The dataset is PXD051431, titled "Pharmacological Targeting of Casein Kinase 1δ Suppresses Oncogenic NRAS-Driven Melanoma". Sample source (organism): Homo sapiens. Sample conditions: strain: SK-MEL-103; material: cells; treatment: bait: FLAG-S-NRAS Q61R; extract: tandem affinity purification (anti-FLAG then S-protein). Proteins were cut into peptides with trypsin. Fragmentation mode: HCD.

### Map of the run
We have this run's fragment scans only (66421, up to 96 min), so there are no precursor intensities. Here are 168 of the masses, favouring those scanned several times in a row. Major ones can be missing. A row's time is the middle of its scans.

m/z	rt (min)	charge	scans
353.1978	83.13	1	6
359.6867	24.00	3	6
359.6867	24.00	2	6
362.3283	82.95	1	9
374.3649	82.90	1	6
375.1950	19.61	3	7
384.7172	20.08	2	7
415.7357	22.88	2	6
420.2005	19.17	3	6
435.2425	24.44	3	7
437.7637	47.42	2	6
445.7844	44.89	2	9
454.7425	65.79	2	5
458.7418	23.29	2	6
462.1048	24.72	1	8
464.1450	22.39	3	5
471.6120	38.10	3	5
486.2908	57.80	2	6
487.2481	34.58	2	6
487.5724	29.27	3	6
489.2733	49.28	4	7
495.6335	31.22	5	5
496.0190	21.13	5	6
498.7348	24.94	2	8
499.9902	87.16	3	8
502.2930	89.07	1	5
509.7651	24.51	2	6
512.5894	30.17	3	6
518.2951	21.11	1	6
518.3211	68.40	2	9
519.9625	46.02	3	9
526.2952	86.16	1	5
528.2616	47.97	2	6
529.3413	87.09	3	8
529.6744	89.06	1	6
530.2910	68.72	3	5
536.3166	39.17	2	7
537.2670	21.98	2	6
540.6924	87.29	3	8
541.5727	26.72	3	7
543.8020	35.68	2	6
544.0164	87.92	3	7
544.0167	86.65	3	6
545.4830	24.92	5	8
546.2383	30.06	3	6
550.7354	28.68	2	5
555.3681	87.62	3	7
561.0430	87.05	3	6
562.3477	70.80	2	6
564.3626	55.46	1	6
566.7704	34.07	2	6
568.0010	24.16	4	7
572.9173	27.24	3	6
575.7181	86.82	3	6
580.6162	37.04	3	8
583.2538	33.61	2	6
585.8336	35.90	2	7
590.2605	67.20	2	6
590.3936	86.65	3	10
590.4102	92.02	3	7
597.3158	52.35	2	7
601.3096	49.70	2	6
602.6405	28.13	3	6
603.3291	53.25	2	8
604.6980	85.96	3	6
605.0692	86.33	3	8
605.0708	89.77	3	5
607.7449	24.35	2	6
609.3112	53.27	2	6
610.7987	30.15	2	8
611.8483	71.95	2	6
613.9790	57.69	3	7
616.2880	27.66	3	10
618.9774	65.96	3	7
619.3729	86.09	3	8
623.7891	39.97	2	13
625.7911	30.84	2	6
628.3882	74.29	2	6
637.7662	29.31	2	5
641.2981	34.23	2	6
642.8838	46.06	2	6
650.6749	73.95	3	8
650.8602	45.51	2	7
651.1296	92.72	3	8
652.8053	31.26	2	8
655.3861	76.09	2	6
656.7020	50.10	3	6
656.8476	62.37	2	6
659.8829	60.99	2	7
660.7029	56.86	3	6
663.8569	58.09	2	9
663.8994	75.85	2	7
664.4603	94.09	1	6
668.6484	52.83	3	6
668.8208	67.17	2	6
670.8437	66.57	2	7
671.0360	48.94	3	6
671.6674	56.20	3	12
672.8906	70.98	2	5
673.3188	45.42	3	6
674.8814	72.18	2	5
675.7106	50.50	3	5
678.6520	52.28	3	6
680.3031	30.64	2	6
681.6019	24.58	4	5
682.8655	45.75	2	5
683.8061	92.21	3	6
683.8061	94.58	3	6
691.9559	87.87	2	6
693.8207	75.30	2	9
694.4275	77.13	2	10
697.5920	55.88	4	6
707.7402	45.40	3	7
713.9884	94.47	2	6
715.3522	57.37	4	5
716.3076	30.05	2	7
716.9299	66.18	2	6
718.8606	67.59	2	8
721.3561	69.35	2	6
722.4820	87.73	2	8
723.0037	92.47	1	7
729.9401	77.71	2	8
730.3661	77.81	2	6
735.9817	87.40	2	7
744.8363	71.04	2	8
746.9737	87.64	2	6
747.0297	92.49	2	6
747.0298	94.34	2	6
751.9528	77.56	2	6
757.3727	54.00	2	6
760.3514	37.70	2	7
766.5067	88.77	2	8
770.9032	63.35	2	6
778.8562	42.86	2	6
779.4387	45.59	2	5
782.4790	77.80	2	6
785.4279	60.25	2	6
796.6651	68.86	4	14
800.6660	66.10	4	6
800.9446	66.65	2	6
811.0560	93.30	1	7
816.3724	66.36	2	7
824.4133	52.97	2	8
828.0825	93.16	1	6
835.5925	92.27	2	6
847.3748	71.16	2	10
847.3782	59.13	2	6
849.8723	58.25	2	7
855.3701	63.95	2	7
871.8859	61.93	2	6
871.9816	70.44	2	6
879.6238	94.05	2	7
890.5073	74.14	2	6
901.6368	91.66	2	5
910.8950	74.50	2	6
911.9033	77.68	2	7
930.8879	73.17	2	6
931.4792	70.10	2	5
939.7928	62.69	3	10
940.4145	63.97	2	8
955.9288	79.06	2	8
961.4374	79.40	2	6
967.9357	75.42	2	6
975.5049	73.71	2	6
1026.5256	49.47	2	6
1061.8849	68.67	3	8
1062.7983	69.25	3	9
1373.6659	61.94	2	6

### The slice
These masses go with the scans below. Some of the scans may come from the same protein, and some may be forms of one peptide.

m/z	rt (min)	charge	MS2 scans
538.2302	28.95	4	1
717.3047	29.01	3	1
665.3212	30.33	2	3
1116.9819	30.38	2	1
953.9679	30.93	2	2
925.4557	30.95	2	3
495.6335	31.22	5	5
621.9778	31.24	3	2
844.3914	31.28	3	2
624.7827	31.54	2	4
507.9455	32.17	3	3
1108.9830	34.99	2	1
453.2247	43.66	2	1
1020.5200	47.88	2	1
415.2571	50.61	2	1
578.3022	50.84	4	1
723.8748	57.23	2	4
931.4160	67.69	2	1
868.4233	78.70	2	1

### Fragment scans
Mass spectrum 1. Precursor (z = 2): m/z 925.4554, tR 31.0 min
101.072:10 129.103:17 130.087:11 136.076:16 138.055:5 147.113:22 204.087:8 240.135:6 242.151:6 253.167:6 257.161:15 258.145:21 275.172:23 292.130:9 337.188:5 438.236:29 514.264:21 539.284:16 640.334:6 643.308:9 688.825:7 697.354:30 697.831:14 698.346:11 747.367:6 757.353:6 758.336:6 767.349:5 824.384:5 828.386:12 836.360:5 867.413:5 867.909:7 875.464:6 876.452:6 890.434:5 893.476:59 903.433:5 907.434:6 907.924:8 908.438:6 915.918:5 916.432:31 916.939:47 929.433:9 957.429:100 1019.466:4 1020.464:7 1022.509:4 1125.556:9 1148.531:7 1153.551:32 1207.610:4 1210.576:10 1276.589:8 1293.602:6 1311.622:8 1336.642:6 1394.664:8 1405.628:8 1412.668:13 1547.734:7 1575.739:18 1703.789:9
Best match: LREDENAEPVGTTYQK [99%]
Protein: Drebrin (DBN1, Q16643)
Peaks accounted for: 101.072 is Imm-Q, 129.103 is y1-H2O, 130.087 is y1-NH3, 136.076 is Imm-Y, 147.113 is y1, 253.167 is b2-NH3, 257.161 is y2-H2O, 258.145 is y2-NH3, 275.172 is y2, 292.130 is internal-YQ, 438.236 is y3, 514.264 is b4, 539.284 is y4, 640.334 is y5, 643.308 is b5, 697.354 is y6, 697.831 is b13-H2O(2+), 757.353 is b6, 828.386 is b7, 875.464 is y8-H2O, 876.452 is y8-NH3, 893.476 is y8, 916.939 is prec-NH3(2+), 929.433 is a8, 957.429 is b8, 1022.509 is y9, 1125.556 is a10, 1153.551 is b10, 1207.610 is y11, 1210.576 is b11, 1293.602 is b12-H2O, 1311.622 is b12, 1336.642 is y12, 1394.664 is b13-H2O, 1412.668 is b13, 1547.734 is a14, 1575.739 is b14, 1703.789 is b15

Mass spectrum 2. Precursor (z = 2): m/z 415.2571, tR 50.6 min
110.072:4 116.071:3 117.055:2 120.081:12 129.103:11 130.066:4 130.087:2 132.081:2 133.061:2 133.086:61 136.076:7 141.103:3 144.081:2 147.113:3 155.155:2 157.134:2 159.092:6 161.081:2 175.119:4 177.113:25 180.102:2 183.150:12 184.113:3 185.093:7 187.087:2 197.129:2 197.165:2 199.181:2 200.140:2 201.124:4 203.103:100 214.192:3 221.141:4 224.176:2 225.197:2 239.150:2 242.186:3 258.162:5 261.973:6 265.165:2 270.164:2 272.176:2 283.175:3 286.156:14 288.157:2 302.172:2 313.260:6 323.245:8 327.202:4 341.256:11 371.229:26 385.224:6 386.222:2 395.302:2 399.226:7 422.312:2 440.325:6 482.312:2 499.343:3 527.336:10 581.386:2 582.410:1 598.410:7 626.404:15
Best match: TTKIHTK with an M+1 precursor [65%] / none of these [35%]
Protein: Uncharacterized protein C3orf20 (C3orf20, Q8ND61), if the peptide is right
Peaks accounted for: 110.072 is Imm-H, 129.103 is y1-H2O, 130.087 is y1-NH3, 147.113 is y1, 185.093 is b2-H2O, 203.103 is b2, 385.224 is y3, 626.404 is y5

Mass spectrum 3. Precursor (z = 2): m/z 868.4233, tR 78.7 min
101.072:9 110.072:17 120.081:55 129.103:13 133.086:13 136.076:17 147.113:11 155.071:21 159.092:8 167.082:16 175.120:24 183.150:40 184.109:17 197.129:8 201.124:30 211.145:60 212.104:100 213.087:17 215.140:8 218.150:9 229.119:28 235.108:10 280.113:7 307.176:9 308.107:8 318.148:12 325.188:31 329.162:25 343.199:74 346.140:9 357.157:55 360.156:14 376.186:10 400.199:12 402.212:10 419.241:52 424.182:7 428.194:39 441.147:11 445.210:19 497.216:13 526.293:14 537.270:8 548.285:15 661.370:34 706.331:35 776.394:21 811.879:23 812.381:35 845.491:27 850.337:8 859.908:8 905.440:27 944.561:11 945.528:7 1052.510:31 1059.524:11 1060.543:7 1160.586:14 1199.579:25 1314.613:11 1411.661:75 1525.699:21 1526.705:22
Best match: IPNPDFFEDLEPFR [99%]
Protein: Calnexin (CANX, P27824)
Peaks accounted for: 120.081 is Imm-F, 175.120 is y1, 183.150 is a2, 184.109 is internal-PN-CO, 201.124 is internal-DL-CO, 211.145 is b2, 212.104 is internal-PN, 213.087 is internal-PD, 229.119 is internal-DL, 307.176 is b3-H2O, 325.188 is b3, 360.156 is internal-PDF, 402.212 is y3-NH3, 419.241 is y3, 424.182 is internal-PNPD, 537.270 is b5, 548.285 is y4, 661.370 is y5, 706.331 is y11(2+), 776.394 is y6, 811.879 is y13(2+), 812.381 is y13(2+)+i, 859.908 is prec-NH3(2+), 905.440 is y7, 1052.510 is y8, 1199.579 is y9, 1314.613 is y10, 1411.661 is y11, 1525.699 is y12, 1526.705 is y12+i

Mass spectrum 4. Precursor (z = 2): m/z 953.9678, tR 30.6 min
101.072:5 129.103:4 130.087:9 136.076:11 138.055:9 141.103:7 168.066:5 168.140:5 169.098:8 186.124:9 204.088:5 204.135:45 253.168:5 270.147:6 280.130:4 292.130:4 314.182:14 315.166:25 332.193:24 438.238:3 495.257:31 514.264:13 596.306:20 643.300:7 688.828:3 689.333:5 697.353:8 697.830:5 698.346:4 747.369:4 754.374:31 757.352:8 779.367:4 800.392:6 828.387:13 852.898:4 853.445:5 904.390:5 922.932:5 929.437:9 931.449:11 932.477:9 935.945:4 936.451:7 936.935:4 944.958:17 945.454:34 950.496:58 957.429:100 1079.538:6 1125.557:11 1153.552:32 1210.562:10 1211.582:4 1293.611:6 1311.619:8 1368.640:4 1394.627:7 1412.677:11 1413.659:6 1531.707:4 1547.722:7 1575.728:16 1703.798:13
Best match: no confident match

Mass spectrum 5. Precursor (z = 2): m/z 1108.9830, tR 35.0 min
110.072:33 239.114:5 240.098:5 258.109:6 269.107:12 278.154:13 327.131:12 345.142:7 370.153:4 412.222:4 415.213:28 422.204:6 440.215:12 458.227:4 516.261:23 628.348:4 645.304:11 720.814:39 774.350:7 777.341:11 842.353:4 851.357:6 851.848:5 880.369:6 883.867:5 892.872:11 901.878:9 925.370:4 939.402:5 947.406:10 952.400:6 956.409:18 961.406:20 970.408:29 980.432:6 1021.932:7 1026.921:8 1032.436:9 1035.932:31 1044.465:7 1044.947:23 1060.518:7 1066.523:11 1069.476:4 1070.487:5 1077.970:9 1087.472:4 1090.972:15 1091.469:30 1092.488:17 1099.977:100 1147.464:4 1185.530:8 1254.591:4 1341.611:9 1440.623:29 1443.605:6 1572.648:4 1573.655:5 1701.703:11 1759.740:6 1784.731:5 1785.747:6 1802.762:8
Best match: EQSIFGDHRDEEEETHMK [99%]
Protein: Drebrin (DBN1, Q16643)
Peaks accounted for: 110.072 is Imm-H, 239.114 is internal-TH, 240.098 is b2-H2O, 258.109 is b2, 269.107 is internal-HM, 278.154 is y2, 327.131 is b3-H2O, 345.142 is b3, 370.153 is internal-THM, 415.213 is y3, 440.215 is b4-H2O, 458.227 is b4, 516.261 is y4, 645.304 is y5, 720.814 is y11(2+), 774.350 is y6, 777.341 is b7, 842.353 is b14-H2O(2+), 851.357 is b14(2+), 880.369 is y14(2+), 892.872 is b15-H2O(2+), 901.878 is b15(2+), 961.406 is b16-H2O(2+), 970.408 is b16(2+), 980.432 is y16(2+), 1026.921 is b17-H2O(2+), 1032.436 is y8, 1035.932 is b17(2+), 1044.465 is y17(2+), 1099.977 is prec-H2O(2+), 1147.464 is y9, 1185.530 is b10, 1440.623 is y11, 1443.605 is b12, 1572.648 is b13, 1573.655 is b13+i, 1701.703 is b14, 1759.740 is y14, 1784.731 is b15-H2O, 1785.747 is b15-H2O+i, 1802.762 is b15

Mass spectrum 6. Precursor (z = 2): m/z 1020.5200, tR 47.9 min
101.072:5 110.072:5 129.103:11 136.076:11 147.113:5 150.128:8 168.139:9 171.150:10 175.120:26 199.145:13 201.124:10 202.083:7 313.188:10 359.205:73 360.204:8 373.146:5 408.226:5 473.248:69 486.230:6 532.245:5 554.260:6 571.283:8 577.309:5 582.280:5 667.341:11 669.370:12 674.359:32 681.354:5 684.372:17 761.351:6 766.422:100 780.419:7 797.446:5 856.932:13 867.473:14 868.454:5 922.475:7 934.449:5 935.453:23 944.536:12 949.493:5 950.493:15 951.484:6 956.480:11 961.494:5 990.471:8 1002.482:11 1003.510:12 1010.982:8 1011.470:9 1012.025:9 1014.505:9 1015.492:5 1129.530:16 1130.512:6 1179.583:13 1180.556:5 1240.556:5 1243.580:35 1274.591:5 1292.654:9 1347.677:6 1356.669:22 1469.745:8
Best match: VVNSGNLLNDM(ox)TPPVNPSR [99%]
Protein: Calnexin (CANX, P27824)
Peaks accounted for: 171.150 is a2, 175.120 is y1, 199.145 is b2, 202.083 is internal-NS, 313.188 is b3, 359.205 is y3, 373.146 is internal-NSGN, 408.226 is internal-PPVN, 473.248 is y4, 554.260 is b6-NH3, 571.283 is b6, 667.341 is b7-NH3, 669.370 is y6, 684.372 is b7, 766.422 is y7, 780.419 is b8-NH3, 797.446 is b8, 867.473 is y8, 1014.505 is y9, 1129.530 is y10, 1179.583 is y11-CH4SO, 1243.580 is y11, 1356.669 is y12, 1469.745 is y13

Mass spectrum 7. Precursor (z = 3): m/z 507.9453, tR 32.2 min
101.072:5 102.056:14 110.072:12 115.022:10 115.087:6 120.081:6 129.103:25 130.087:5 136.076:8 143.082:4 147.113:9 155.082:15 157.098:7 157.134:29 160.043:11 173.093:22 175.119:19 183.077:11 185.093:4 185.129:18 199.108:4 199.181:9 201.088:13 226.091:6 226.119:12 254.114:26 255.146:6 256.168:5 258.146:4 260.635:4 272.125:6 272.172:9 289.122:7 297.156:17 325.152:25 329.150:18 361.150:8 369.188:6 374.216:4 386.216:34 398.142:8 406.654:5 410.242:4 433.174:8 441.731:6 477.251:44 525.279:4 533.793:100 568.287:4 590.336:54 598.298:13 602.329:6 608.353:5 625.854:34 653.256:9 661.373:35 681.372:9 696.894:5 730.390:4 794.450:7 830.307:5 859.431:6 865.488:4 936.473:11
Best match: EAAAIIAQRPDNPR [99%]
Protein: Drebrin (DBN1, Q16643)
Peaks accounted for: 101.072 is Imm-Q, 102.056 is a1, 115.087 is internal-AA-CO, 143.082 is internal-AA, 157.134 is internal-AI-CO, 173.093 is a2, 175.119 is y1, 183.077 is b2-H2O, 185.129 is internal-AI, 201.088 is b2, 254.114 is b3-H2O, 255.146 is y2-NH3, 256.168 is internal-AAI, 272.125 is b3, 272.172 is y2, 325.152 is b4-H2O, 369.188 is y3-NH3, 386.216 is y3, 441.731 is y7(2+), 477.251 is y8(2+), 525.279 is y9-NH3(2+), 533.793 is y9(2+), 590.336 is y10(2+), 598.298 is y5, 625.854 is y11(2+), 661.373 is y12(2+), 696.894 is y13(2+), 936.473 is y8-NH3

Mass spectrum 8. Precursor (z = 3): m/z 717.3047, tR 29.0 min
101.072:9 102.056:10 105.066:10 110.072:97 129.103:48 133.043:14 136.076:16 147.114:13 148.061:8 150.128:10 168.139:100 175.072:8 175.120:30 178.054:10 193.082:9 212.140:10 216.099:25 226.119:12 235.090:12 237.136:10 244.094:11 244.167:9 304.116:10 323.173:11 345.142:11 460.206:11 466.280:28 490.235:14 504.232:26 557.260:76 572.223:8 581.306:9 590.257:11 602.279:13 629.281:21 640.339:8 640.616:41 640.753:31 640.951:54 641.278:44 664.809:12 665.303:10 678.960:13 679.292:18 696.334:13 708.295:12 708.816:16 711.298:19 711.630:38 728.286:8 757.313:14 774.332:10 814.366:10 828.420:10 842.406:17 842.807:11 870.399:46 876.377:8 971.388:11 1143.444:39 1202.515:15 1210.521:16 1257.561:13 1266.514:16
Best match: DDDRTPGLHGDC(cam)DDDKYR [99%]
Protein: Zinc finger protein-like 1 (ZFPL1, O95159)
Peaks accounted for: 110.072 is Imm-H, 133.043 is Imm-C(cam), 136.076 is Imm-Y, 175.120 is y1, 466.280 is y3, 504.232 is b9(2+), 572.223 is y9(2+), 581.306 is y4, 590.257 is b11(2+), 602.279 is y15(3+), 640.616 is y16(3+), 640.753 is y10(2+), 640.951 is y16(3+)+i, 678.960 is y17(3+), 679.292 is y17(3+)+i, 696.334 is y5, 711.298 is prec-H2O(3+), 711.630 is prec-NH3(3+), 757.313 is b7, 774.332 is y13(2+), 842.406 is a8, 842.807 is b15(2+), 870.399 is b8, 971.388 is y7, 1143.444 is y9

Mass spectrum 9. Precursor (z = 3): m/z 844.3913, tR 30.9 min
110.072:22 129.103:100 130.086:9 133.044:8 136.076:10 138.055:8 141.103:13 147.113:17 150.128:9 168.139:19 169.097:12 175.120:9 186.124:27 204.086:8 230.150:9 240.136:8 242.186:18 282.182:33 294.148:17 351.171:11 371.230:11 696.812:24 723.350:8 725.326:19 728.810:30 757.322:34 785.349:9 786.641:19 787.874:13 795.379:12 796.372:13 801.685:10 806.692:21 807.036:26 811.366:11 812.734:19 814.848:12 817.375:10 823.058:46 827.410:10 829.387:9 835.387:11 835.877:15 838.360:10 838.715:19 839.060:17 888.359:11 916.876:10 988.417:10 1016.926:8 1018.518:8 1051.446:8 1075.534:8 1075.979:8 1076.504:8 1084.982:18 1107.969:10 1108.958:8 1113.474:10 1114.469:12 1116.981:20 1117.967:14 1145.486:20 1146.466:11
Best match: no reliable match

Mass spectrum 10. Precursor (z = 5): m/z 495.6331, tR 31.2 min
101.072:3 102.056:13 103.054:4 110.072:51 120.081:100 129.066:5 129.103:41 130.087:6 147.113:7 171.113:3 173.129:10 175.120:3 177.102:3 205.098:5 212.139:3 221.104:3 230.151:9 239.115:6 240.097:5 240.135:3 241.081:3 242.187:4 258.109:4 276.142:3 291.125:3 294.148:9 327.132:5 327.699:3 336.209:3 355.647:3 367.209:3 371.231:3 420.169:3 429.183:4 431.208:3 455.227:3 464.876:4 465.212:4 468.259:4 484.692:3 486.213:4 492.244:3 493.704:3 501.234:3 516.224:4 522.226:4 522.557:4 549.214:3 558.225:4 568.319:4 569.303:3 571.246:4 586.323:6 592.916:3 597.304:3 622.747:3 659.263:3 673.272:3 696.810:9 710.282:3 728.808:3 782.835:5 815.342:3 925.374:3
Best match: LKEQSIFGDHRDEEEETHM(ox)K [90%]
Protein: Drebrin (DBN1, Q16643)
Peaks accounted for: 101.072 is Imm-Q, 102.056 is Imm-E, 110.072 is Imm-H, 120.081 is Imm-F, 129.103 is y1-H2O, 130.087 is y1-NH3, 147.113 is y1, 177.102 is internal-FG-CO, 205.098 is internal-FG, 221.104 is y5(3+), 230.151 is y2-CH4SO, 239.115 is internal-TH, 240.097 is internal-EQ-H2O, 242.187 is b2, 258.109 is internal-EQ, 294.148 is y2, 367.209 is y3-CH4SO, 371.231 is b3, 431.208 is y3, 468.259 is y4-CH4SO, 486.213 is y11(3+), 586.323 is b5, 597.304 is y5-CH4SO, 696.810 is y11-CH4SO(2+), 728.808 is y11(2+)

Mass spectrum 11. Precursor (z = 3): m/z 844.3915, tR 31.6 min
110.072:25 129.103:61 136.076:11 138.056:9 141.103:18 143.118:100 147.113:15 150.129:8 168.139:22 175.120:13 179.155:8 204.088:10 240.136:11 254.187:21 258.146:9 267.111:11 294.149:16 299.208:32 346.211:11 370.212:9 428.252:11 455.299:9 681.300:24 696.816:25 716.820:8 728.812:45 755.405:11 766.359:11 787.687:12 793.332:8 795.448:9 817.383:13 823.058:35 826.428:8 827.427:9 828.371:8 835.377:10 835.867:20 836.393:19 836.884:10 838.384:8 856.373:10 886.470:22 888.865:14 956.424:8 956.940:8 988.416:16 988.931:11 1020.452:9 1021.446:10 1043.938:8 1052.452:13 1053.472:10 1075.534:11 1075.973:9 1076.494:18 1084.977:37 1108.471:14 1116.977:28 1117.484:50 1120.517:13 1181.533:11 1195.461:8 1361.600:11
Best match: LK(cam)EQSIFGDHRDEEEETHM(ox)K [20%] / (cam)-LKEQSIFGDHRDEEEETHM(ox)K [15%] / none of these [65%]
The site of the modification is ambiguous.
Protein: Drebrin (DBN1, Q16643), if the peptide is right
Peaks accounted for (best match): 110.072 is Imm-H, 129.103 is y1-H2O, 141.103 is b2-H2O(2+), 147.113 is y1, 294.149 is y2, 299.208 is b2, 428.252 is b3, 696.816 is y11-CH4SO(2+), 728.812 is y11(2+), 823.058 is prec-CH4SO(3+), 838.384 is prec-H2O(3+), 886.470 is b7-NH3, 956.424 is y16-CH4SO(2+), 988.416 is y16(2+), 1020.452 is y17-CH4SO(2+), 1043.938 is y17-NH3(2+), 1052.452 is y17(2+), 1075.534 is b9, 1084.977 is y18-CH4SO(2+), 1108.471 is y18-NH3(2+), 1116.977 is y18(2+), 1117.484 is y18(2+)+i

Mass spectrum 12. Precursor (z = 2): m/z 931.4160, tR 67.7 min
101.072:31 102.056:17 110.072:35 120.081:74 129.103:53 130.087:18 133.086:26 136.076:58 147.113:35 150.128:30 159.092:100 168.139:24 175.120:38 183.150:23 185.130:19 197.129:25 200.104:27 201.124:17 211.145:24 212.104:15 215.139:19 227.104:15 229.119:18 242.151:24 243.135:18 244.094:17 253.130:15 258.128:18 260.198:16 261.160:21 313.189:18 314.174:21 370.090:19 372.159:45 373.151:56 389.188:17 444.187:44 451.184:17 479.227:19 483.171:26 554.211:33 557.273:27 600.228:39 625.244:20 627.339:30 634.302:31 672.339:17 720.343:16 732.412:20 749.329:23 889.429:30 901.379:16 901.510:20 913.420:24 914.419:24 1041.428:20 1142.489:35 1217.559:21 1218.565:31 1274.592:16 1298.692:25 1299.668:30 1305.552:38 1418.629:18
Best match: ADWALYTYEDGSDDLK [99%]
Protein: Drebrin (DBN1, Q16643)
Peaks accounted for: 102.056 is Imm-E, 129.103 is y1-H2O, 130.087 is y1-NH3, 136.076 is Imm-Y, 147.113 is y1, 159.092 is Imm-W, 260.198 is y2, 373.151 is b3, 444.187 is b4, 557.273 is b5, 634.302 is y6, 720.343 is b6, 749.329 is y7, 1041.428 is y9, 1142.489 is y10, 1305.552 is y11, 1418.629 is y12

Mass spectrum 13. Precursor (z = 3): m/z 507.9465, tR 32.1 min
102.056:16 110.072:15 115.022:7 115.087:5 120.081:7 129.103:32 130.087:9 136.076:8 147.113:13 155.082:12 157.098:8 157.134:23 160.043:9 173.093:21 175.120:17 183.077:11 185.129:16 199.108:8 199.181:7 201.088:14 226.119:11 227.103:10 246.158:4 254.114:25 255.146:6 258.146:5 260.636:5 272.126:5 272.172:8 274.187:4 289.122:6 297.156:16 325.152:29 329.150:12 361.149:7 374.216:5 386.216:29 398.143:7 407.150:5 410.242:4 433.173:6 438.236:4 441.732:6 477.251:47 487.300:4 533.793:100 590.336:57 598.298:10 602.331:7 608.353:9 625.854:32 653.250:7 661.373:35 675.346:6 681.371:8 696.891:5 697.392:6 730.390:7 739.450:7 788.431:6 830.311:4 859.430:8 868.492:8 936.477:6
The same precursor as scan 7 and at about the same time. Recurring here: that scan's y5, y7(2+), y8(2+), y9(2+), y10(2+), y11(2+), y12(2+) and y13(2+).
Best match: EAAAIIAQRPDNPR [99%]
Protein: Drebrin (DBN1, Q16643)
Peaks accounted for: 102.056 is a1, 157.134 is internal-AI-CO, 173.093 is a2, 175.120 is y1, 183.077 is b2-H2O, 185.129 is internal-AI, 201.088 is b2, 254.114 is b3-H2O, 255.146 is y2-NH3, 272.126 is b3, 272.172 is y2, 325.152 is b4-H2O, 386.216 is y3, 438.236 is b5-H2O, 441.732 is y7(2+), 477.251 is y8(2+), 533.793 is y9(2+), 590.336 is y10(2+), 598.298 is y5, 625.854 is y11(2+), 661.373 is y12(2+), 696.891 is y13(2+), 697.392 is y13(2+)+i

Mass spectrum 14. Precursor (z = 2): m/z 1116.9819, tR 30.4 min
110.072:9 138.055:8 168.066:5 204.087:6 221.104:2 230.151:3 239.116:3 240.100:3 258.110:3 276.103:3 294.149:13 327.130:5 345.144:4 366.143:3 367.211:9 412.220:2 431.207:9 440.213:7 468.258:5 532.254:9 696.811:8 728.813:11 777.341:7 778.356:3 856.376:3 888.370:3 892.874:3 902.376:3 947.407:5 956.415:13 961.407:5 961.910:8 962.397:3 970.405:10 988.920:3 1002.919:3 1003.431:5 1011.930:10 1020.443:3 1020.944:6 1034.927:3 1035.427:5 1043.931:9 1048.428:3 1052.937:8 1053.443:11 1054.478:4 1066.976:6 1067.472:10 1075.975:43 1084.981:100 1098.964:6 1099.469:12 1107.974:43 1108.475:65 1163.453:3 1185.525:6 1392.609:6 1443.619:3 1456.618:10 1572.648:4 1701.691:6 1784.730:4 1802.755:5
Compared with scan 5, this peptide measures about 16.00 Da heavier. Shared peaks include scan 5's b3, b7, b10, b12, b13, b14, b15 and b16(2+). Moved by the same mass, divided by the ion's charge: that scan's b17(2+) to 1043.931, y2 to 294.149, y3 to 431.207, y4 to 532.254, y8 to 1048.428.
Best match: EQSIFGDHRDEEEETHM(ox)K [99%]
Protein: Drebrin (DBN1, Q16643)
Peaks accounted for: 110.072 is Imm-H, 221.104 is internal-TH-H2O, 230.151 is y2-CH4SO, 239.116 is internal-TH, 240.100 is b2-H2O, 258.110 is b2, 294.149 is y2, 327.130 is b3-H2O, 345.144 is b3, 367.211 is y3-CH4SO, 431.207 is y3, 440.213 is b4-H2O, 468.258 is y4-CH4SO, 532.254 is y4, 696.811 is y11-CH4SO(2+), 728.813 is y11(2+), 777.341 is b7, 856.376 is y14-CH4SO(2+), 888.370 is y14(2+), 892.874 is b15-H2O(2+), 961.407 is b16-H2O(2+), 961.910 is b16-NH3(2+), 970.405 is b16(2+), 1034.927 is b17-H2O(2+), 1035.427 is b17-NH3(2+), 1043.931 is b17(2+), 1048.428 is y8, 1084.981 is prec-CH4SO(2+), 1107.974 is prec-H2O(2+), 1108.475 is prec-NH3(2+), 1163.453 is y9, 1185.525 is b10, 1392.609 is y11-CH4SO, 1443.619 is b12, 1456.618 is y11, 1572.648 is b13, 1701.691 is b14, 1784.730 is b15-H2O, 1802.755 is b15

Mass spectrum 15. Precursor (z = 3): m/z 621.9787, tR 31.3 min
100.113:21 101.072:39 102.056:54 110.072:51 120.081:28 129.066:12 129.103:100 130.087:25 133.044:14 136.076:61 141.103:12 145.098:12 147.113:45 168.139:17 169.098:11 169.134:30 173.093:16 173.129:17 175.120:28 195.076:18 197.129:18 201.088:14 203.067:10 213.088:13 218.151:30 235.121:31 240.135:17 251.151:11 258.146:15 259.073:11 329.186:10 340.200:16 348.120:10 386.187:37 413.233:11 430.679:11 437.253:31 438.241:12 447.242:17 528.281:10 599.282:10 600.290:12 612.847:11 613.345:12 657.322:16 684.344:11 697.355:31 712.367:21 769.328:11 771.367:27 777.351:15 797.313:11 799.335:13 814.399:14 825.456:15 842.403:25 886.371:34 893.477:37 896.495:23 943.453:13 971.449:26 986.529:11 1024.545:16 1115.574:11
Best match: LRED(me)ENAEPVGTTYQK [40%] / LR(me)EDENAEPVGTTYQK [25%] / LRE(me)DENAEPVGTTYQK [20%]
The site of the modification is ambiguous.
Protein: Drebrin (DBN1, Q16643)
Peaks accounted for (best match): 101.072 is Imm-Q, 102.056 is Imm-E, 129.103 is y1-H2O, 130.087 is y1-NH3, 136.076 is Imm-Y, 147.113 is y1, 258.146 is y2-NH3, 386.187 is b6(2+), 438.241 is y3, 447.242 is y8(2+), 528.281 is b4, 657.322 is b5, 697.355 is y6, 771.367 is b6, 842.403 is b7, 893.477 is y8, 943.453 is a8, 971.449 is b8

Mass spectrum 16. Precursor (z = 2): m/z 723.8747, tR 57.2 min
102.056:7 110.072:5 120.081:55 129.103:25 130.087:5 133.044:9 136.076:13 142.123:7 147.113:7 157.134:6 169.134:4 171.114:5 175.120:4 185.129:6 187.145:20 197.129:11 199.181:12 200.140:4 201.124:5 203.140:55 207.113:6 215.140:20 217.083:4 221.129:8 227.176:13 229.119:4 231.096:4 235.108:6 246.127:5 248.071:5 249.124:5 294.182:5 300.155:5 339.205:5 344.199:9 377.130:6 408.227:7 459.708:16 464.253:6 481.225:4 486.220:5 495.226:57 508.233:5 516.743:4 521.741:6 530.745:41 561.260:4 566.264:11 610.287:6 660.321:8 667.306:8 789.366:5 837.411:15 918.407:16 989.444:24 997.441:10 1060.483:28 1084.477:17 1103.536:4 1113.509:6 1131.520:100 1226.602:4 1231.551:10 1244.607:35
Best match: KSESEVEEAAAIIA [99%]
Protein: Drebrin (DBN1, Q16643)
Peaks accounted for: 102.056 is Imm-E, 185.129 is y2-H2O, 199.181 is internal-II-CO, 201.124 is internal-EV-CO, 203.140 is y2, 217.083 is internal-SE, 227.176 is internal-II, 229.119 is internal-EV, 459.708 is b8(2+), 486.220 is b9-H2O(2+), 495.226 is b9(2+), 521.741 is b10-H2O(2+), 530.745 is b10(2+), 566.264 is b11(2+), 660.321 is b6, 789.366 is b7, 918.407 is b8, 989.444 is b9, 1060.483 is b10, 1113.509 is b11-H2O, 1131.520 is b11, 1226.602 is b12-H2O, 1244.607 is b12

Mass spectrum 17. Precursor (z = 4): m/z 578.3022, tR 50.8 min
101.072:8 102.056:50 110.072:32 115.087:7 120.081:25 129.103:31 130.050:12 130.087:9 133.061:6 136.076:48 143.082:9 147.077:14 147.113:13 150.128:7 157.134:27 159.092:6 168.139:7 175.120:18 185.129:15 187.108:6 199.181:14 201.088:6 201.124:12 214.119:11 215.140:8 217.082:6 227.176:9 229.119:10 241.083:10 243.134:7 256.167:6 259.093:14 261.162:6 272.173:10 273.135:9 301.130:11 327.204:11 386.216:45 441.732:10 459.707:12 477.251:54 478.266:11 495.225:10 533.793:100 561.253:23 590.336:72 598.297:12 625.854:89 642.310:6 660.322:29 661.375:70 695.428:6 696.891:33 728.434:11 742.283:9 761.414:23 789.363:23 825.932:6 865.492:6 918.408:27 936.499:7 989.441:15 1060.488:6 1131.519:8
Against scan 13, the neutral mass is about 788.36 Da heavier. Recurring here: scan 13's y5, y7(2+), y8(2+), y9(2+), y10(2+), y11(2+), y12(2+) and y13(2+). Shifted by that mass: scan 13's b2 to 989.441 (b9 here), b3 to 1060.488 (b10 here).
Best match: KSESEVEEAAAIIAQRPDNPR [99%]
Protein: Drebrin (DBN1, Q16643)
Peaks accounted for: 101.072 is Imm-Q, 102.056 is Imm-E, 115.087 is internal-AA-CO, 143.082 is internal-AA, 157.134 is internal-AI-CO, 175.120 is y1, 185.129 is internal-AI, 199.181 is internal-II-CO, 201.088 is internal-EA, 201.124 is internal-EV-CO, 214.119 is internal-AAA, 217.082 is internal-SE, 227.176 is internal-II, 229.119 is internal-EV, 241.083 is internal-EE-H2O, 256.167 is internal-AAI, 259.093 is internal-EE, 272.173 is y2, 327.204 is internal-AAAI, 386.216 is y3, 441.732 is y7(2+), 459.707 is b8(2+), 477.251 is y8(2+), 495.225 is b9(2+), 533.793 is y9(2+), 561.253 is b5, 590.336 is y10(2+), 598.297 is y5, 625.854 is y11(2+), 642.310 is b6-H2O, 660.322 is b6, 661.375 is y12(2+), 696.891 is y13(2+), 761.414 is y14(2+), 789.363 is b7, 825.932 is y15(2+), 918.408 is b8, 989.441 is b9, 1060.488 is b10, 1131.519 is b11

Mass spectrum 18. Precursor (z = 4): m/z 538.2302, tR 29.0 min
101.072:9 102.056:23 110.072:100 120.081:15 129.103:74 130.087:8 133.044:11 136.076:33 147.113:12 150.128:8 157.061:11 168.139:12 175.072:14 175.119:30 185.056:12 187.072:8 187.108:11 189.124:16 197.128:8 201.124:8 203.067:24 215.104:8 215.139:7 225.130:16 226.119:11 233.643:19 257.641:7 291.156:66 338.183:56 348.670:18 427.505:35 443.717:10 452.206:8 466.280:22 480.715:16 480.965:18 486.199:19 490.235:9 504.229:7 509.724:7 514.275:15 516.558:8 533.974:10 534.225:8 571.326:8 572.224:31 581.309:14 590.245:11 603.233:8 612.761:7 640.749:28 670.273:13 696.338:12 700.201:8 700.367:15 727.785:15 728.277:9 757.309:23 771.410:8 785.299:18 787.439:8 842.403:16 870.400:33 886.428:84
The same neutral mass as scan 8, at another charge and at about the same time. Recurring here: scan 8's b8, b9(2+), y1, y3, y4, y5, y9(2+) and y10(2+).
Best match: DDDRTPGLHGDC(cam)DDDKYR [99%]
Protein: Zinc finger protein-like 1 (ZFPL1, O95159)
Peaks accounted for: 110.072 is Imm-H, 133.044 is Imm-C(cam), 136.076 is Imm-Y, 175.119 is y1, 203.067 is a2, 225.130 is y3-NH3(2+), 233.643 is y3(2+), 291.156 is y4(2+), 338.183 is y2, 348.670 is y5(2+), 427.505 is y10(3+), 466.280 is y3, 480.715 is y16(4+), 480.965 is y16(4+)+i, 486.199 is y7(2+), 504.229 is b9(2+), 516.558 is y13(3+), 533.974 is prec-NH3(4+), 534.225 is prec-NH3(4+)+i, 572.224 is y9(2+), 581.309 is y4, 603.233 is b5, 640.749 is y10(2+), 670.273 is b12(2+), 696.338 is y5, 727.785 is b13(2+), 757.309 is b7, 785.299 is b14(2+), 842.403 is a8, 870.400 is b8

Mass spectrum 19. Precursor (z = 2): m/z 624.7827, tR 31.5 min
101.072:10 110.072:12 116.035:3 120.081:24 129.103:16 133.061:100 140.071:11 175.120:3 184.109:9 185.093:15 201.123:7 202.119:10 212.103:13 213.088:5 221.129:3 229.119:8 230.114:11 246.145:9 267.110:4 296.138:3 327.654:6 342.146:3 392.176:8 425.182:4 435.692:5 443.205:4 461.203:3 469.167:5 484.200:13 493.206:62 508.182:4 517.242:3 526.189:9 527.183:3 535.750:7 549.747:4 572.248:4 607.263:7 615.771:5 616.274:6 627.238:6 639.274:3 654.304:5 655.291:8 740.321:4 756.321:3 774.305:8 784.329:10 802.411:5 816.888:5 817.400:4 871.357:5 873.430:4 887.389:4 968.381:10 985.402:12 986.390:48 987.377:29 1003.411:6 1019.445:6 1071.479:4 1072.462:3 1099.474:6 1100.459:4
Best match: QTFTGHESDIN [65%] / none of these [35%]
Protein: Guanine nucleotide-binding protein G(I)/G(S)/G(T) subunit beta-1 (GNB1, P62873) (or a close relative), if the peptide is right
Peaks accounted for: 101.072 is a1, 110.072 is Imm-H, 116.035 is y1-NH3, 120.081 is Imm-F, 133.061 is y1, 202.119 is a2, 212.103 is b2-H2O, 213.088 is b2-NH3, 229.119 is y2-NH3, 230.114 is b2, 246.145 is y2, 267.110 is internal-HE, 296.138 is internal-TGH, 327.654 is b6-H2O(2+), 392.176 is b7-H2O(2+), 425.182 is internal-TGHE, 435.692 is b8-H2O(2+), 443.205 is internal-FTGH, 461.203 is b4-NH3, 469.167 is internal-HESD, 493.206 is b9-H2O(2+), 517.242 is b5-H2O, 549.747 is b10-H2O(2+), 615.771 is prec-H2O(2+), 616.274 is prec-H2O(2+)+i, 654.304 is b6-H2O, 655.291 is b6-NH3, 784.329 is b7-NH3, 871.357 is b8-NH3, 985.402 is b9-H2O, 986.390 is b9-NH3, 1003.411 is b9, 1019.445 is y9, 1099.474 is b10-NH3

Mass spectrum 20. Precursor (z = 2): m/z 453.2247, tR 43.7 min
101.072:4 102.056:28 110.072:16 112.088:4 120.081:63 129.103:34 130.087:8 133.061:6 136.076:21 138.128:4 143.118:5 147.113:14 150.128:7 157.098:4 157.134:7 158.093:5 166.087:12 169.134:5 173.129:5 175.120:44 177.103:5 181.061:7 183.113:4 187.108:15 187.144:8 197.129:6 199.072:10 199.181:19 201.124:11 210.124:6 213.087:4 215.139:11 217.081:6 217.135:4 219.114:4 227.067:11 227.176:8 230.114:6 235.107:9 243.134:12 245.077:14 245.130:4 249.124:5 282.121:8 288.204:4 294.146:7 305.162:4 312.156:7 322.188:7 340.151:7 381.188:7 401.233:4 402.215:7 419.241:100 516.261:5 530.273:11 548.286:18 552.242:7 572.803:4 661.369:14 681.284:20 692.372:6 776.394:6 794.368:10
Compared with scan 3, this peptide measures about 830.40 Da lighter. The peaks in common include scan 3's y1, y3, y4, y5 and y6.
Best match: EDLEPFR [99%]
Protein: Calnexin (CANX, P27824)
Peaks accounted for: 102.056 is a1, 112.088 is Imm-R-NH3, 120.081 is Imm-F, 158.093 is y1-NH3, 175.120 is y1, 215.139 is internal-LE-CO, 217.081 is a2, 217.135 is internal-PF-CO, 227.067 is b2-H2O, 243.134 is internal-LE, 245.077 is b2, 245.130 is internal-PF, 305.162 is y2-NH3, 322.188 is y2, 340.151 is b3-H2O, 401.233 is y3-H2O, 402.215 is y3-NH3, 419.241 is y3, 530.273 is y4-H2O, 548.286 is y4, 661.369 is y5, 776.394 is y6

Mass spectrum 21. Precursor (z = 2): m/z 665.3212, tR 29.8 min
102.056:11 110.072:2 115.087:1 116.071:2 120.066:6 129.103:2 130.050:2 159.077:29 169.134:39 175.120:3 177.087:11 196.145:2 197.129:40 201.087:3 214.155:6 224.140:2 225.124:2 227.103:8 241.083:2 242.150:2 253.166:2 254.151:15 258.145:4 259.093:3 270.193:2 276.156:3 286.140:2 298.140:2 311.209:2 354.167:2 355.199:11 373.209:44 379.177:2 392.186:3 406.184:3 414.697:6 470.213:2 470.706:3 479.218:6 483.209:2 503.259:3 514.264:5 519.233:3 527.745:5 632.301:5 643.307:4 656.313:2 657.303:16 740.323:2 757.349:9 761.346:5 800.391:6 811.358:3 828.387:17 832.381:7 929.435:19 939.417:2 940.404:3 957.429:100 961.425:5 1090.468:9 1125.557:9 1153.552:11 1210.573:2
Against scan 1, the neutral mass is about 520.27 Da lighter. The peaks in common include that scan's b4, b5, b6, b7, b8, b10 and b11. Moved by the same mass: scan 1's y5 to 120.066 (y1 here), y6 to 177.087 (y2 here), y8 to 373.209 (y4 here).
Best match: LREDENAEPVGT [99%]
Protein: Drebrin (DBN1, Q16643)
Peaks accounted for: 102.056 is y1-H2O, 120.066 is y1, 159.077 is y2-H2O, 169.134 is internal-PV-CO, 177.087 is y2, 197.129 is internal-PV, 201.087 is internal-AE, 227.103 is internal-EP, 253.166 is b2-NH3, 254.151 is internal-PVG, 258.145 is y3-H2O, 270.193 is b2, 276.156 is y3, 298.140 is internal-AEP, 355.199 is y4-H2O, 373.209 is y4, 379.177 is b6(2+), 406.184 is b7-NH3(2+), 414.697 is b7(2+), 470.213 is b8-H2O(2+), 470.706 is b8-NH3(2+), 479.218 is b8(2+), 514.264 is b4, 519.233 is b9-NH3(2+), 527.745 is b9(2+), 643.307 is b5, 656.313 is prec-H2O(2+), 740.323 is b6-NH3, 757.349 is b6, 800.391 is a7, 811.358 is b7-NH3, 828.387 is b7, 929.435 is a8, 939.417 is b8-H2O, 940.404 is b8-NH3, 957.429 is b8, 1125.557 is a10, 1153.552 is b10, 1210.573 is b11

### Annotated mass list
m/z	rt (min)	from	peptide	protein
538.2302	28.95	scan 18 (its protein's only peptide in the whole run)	DDDRTPGLHGDC(cam)DDDKYR	ZFPL1 (rests on one peptide)
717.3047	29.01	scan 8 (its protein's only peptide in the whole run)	DDDRTPGLHGDC(cam)DDDKYR	ZFPL1 (rests on one peptide)
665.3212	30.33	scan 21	LREDENAEPVGT	DBN1
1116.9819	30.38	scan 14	EQSIFGDHRDEEEETHM(ox)K	DBN1
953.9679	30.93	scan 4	not assigned	-
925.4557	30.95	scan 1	LREDENAEPVGTTYQK	DBN1
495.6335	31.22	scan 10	LKEQSIFGDHRDEEEETHM(ox)K	DBN1
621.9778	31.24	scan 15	LRED(me)ENAEPVGTTYQK (site uncertain)	DBN1
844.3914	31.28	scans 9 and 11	LK(cam)EQSIFGDHRDEEEETHM(ox)K (only a guess)	DBN1, if the peptide is right
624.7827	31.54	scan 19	QTFTGHESDIN (uncertain)	GNB1 (or a close relative), if the peptide is right
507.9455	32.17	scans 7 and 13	EAAAIIAQRPDNPR	DBN1
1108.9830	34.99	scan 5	EQSIFGDHRDEEEETHMK	DBN1
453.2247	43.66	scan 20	EDLEPFR	CANX
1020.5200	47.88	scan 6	VVNSGNLLNDM(ox)TPPVNPSR	CANX
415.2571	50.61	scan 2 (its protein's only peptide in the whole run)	TTKIHTK with an M+1 precursor (uncertain)	C3orf20, if the peptide is right (rests on one peptide)
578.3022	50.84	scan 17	KSESEVEEAAAIIAQRPDNPR	DBN1
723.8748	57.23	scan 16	KSESEVEEAAAIIA	DBN1
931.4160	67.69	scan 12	ADWALYTYEDGSDDLK	DBN1
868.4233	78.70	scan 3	IPNPDFFEDLEPFR	CANX

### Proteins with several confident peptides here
- Scans 1, 5, 7, 10, 12, 13, 14, 15, 16, 17 and 21: 8 peptides of Drebrin (DBN1, Q16643). These scans cover residues 27-42, 150-165 and 251-291 of its 649 residues. Scan 11 may belong here too.
- Scans 3, 6 and 20: 3 peptides of Calnexin (CANX, P27824). These scans cover residues 256-274 and 402-415 of its 592 residues.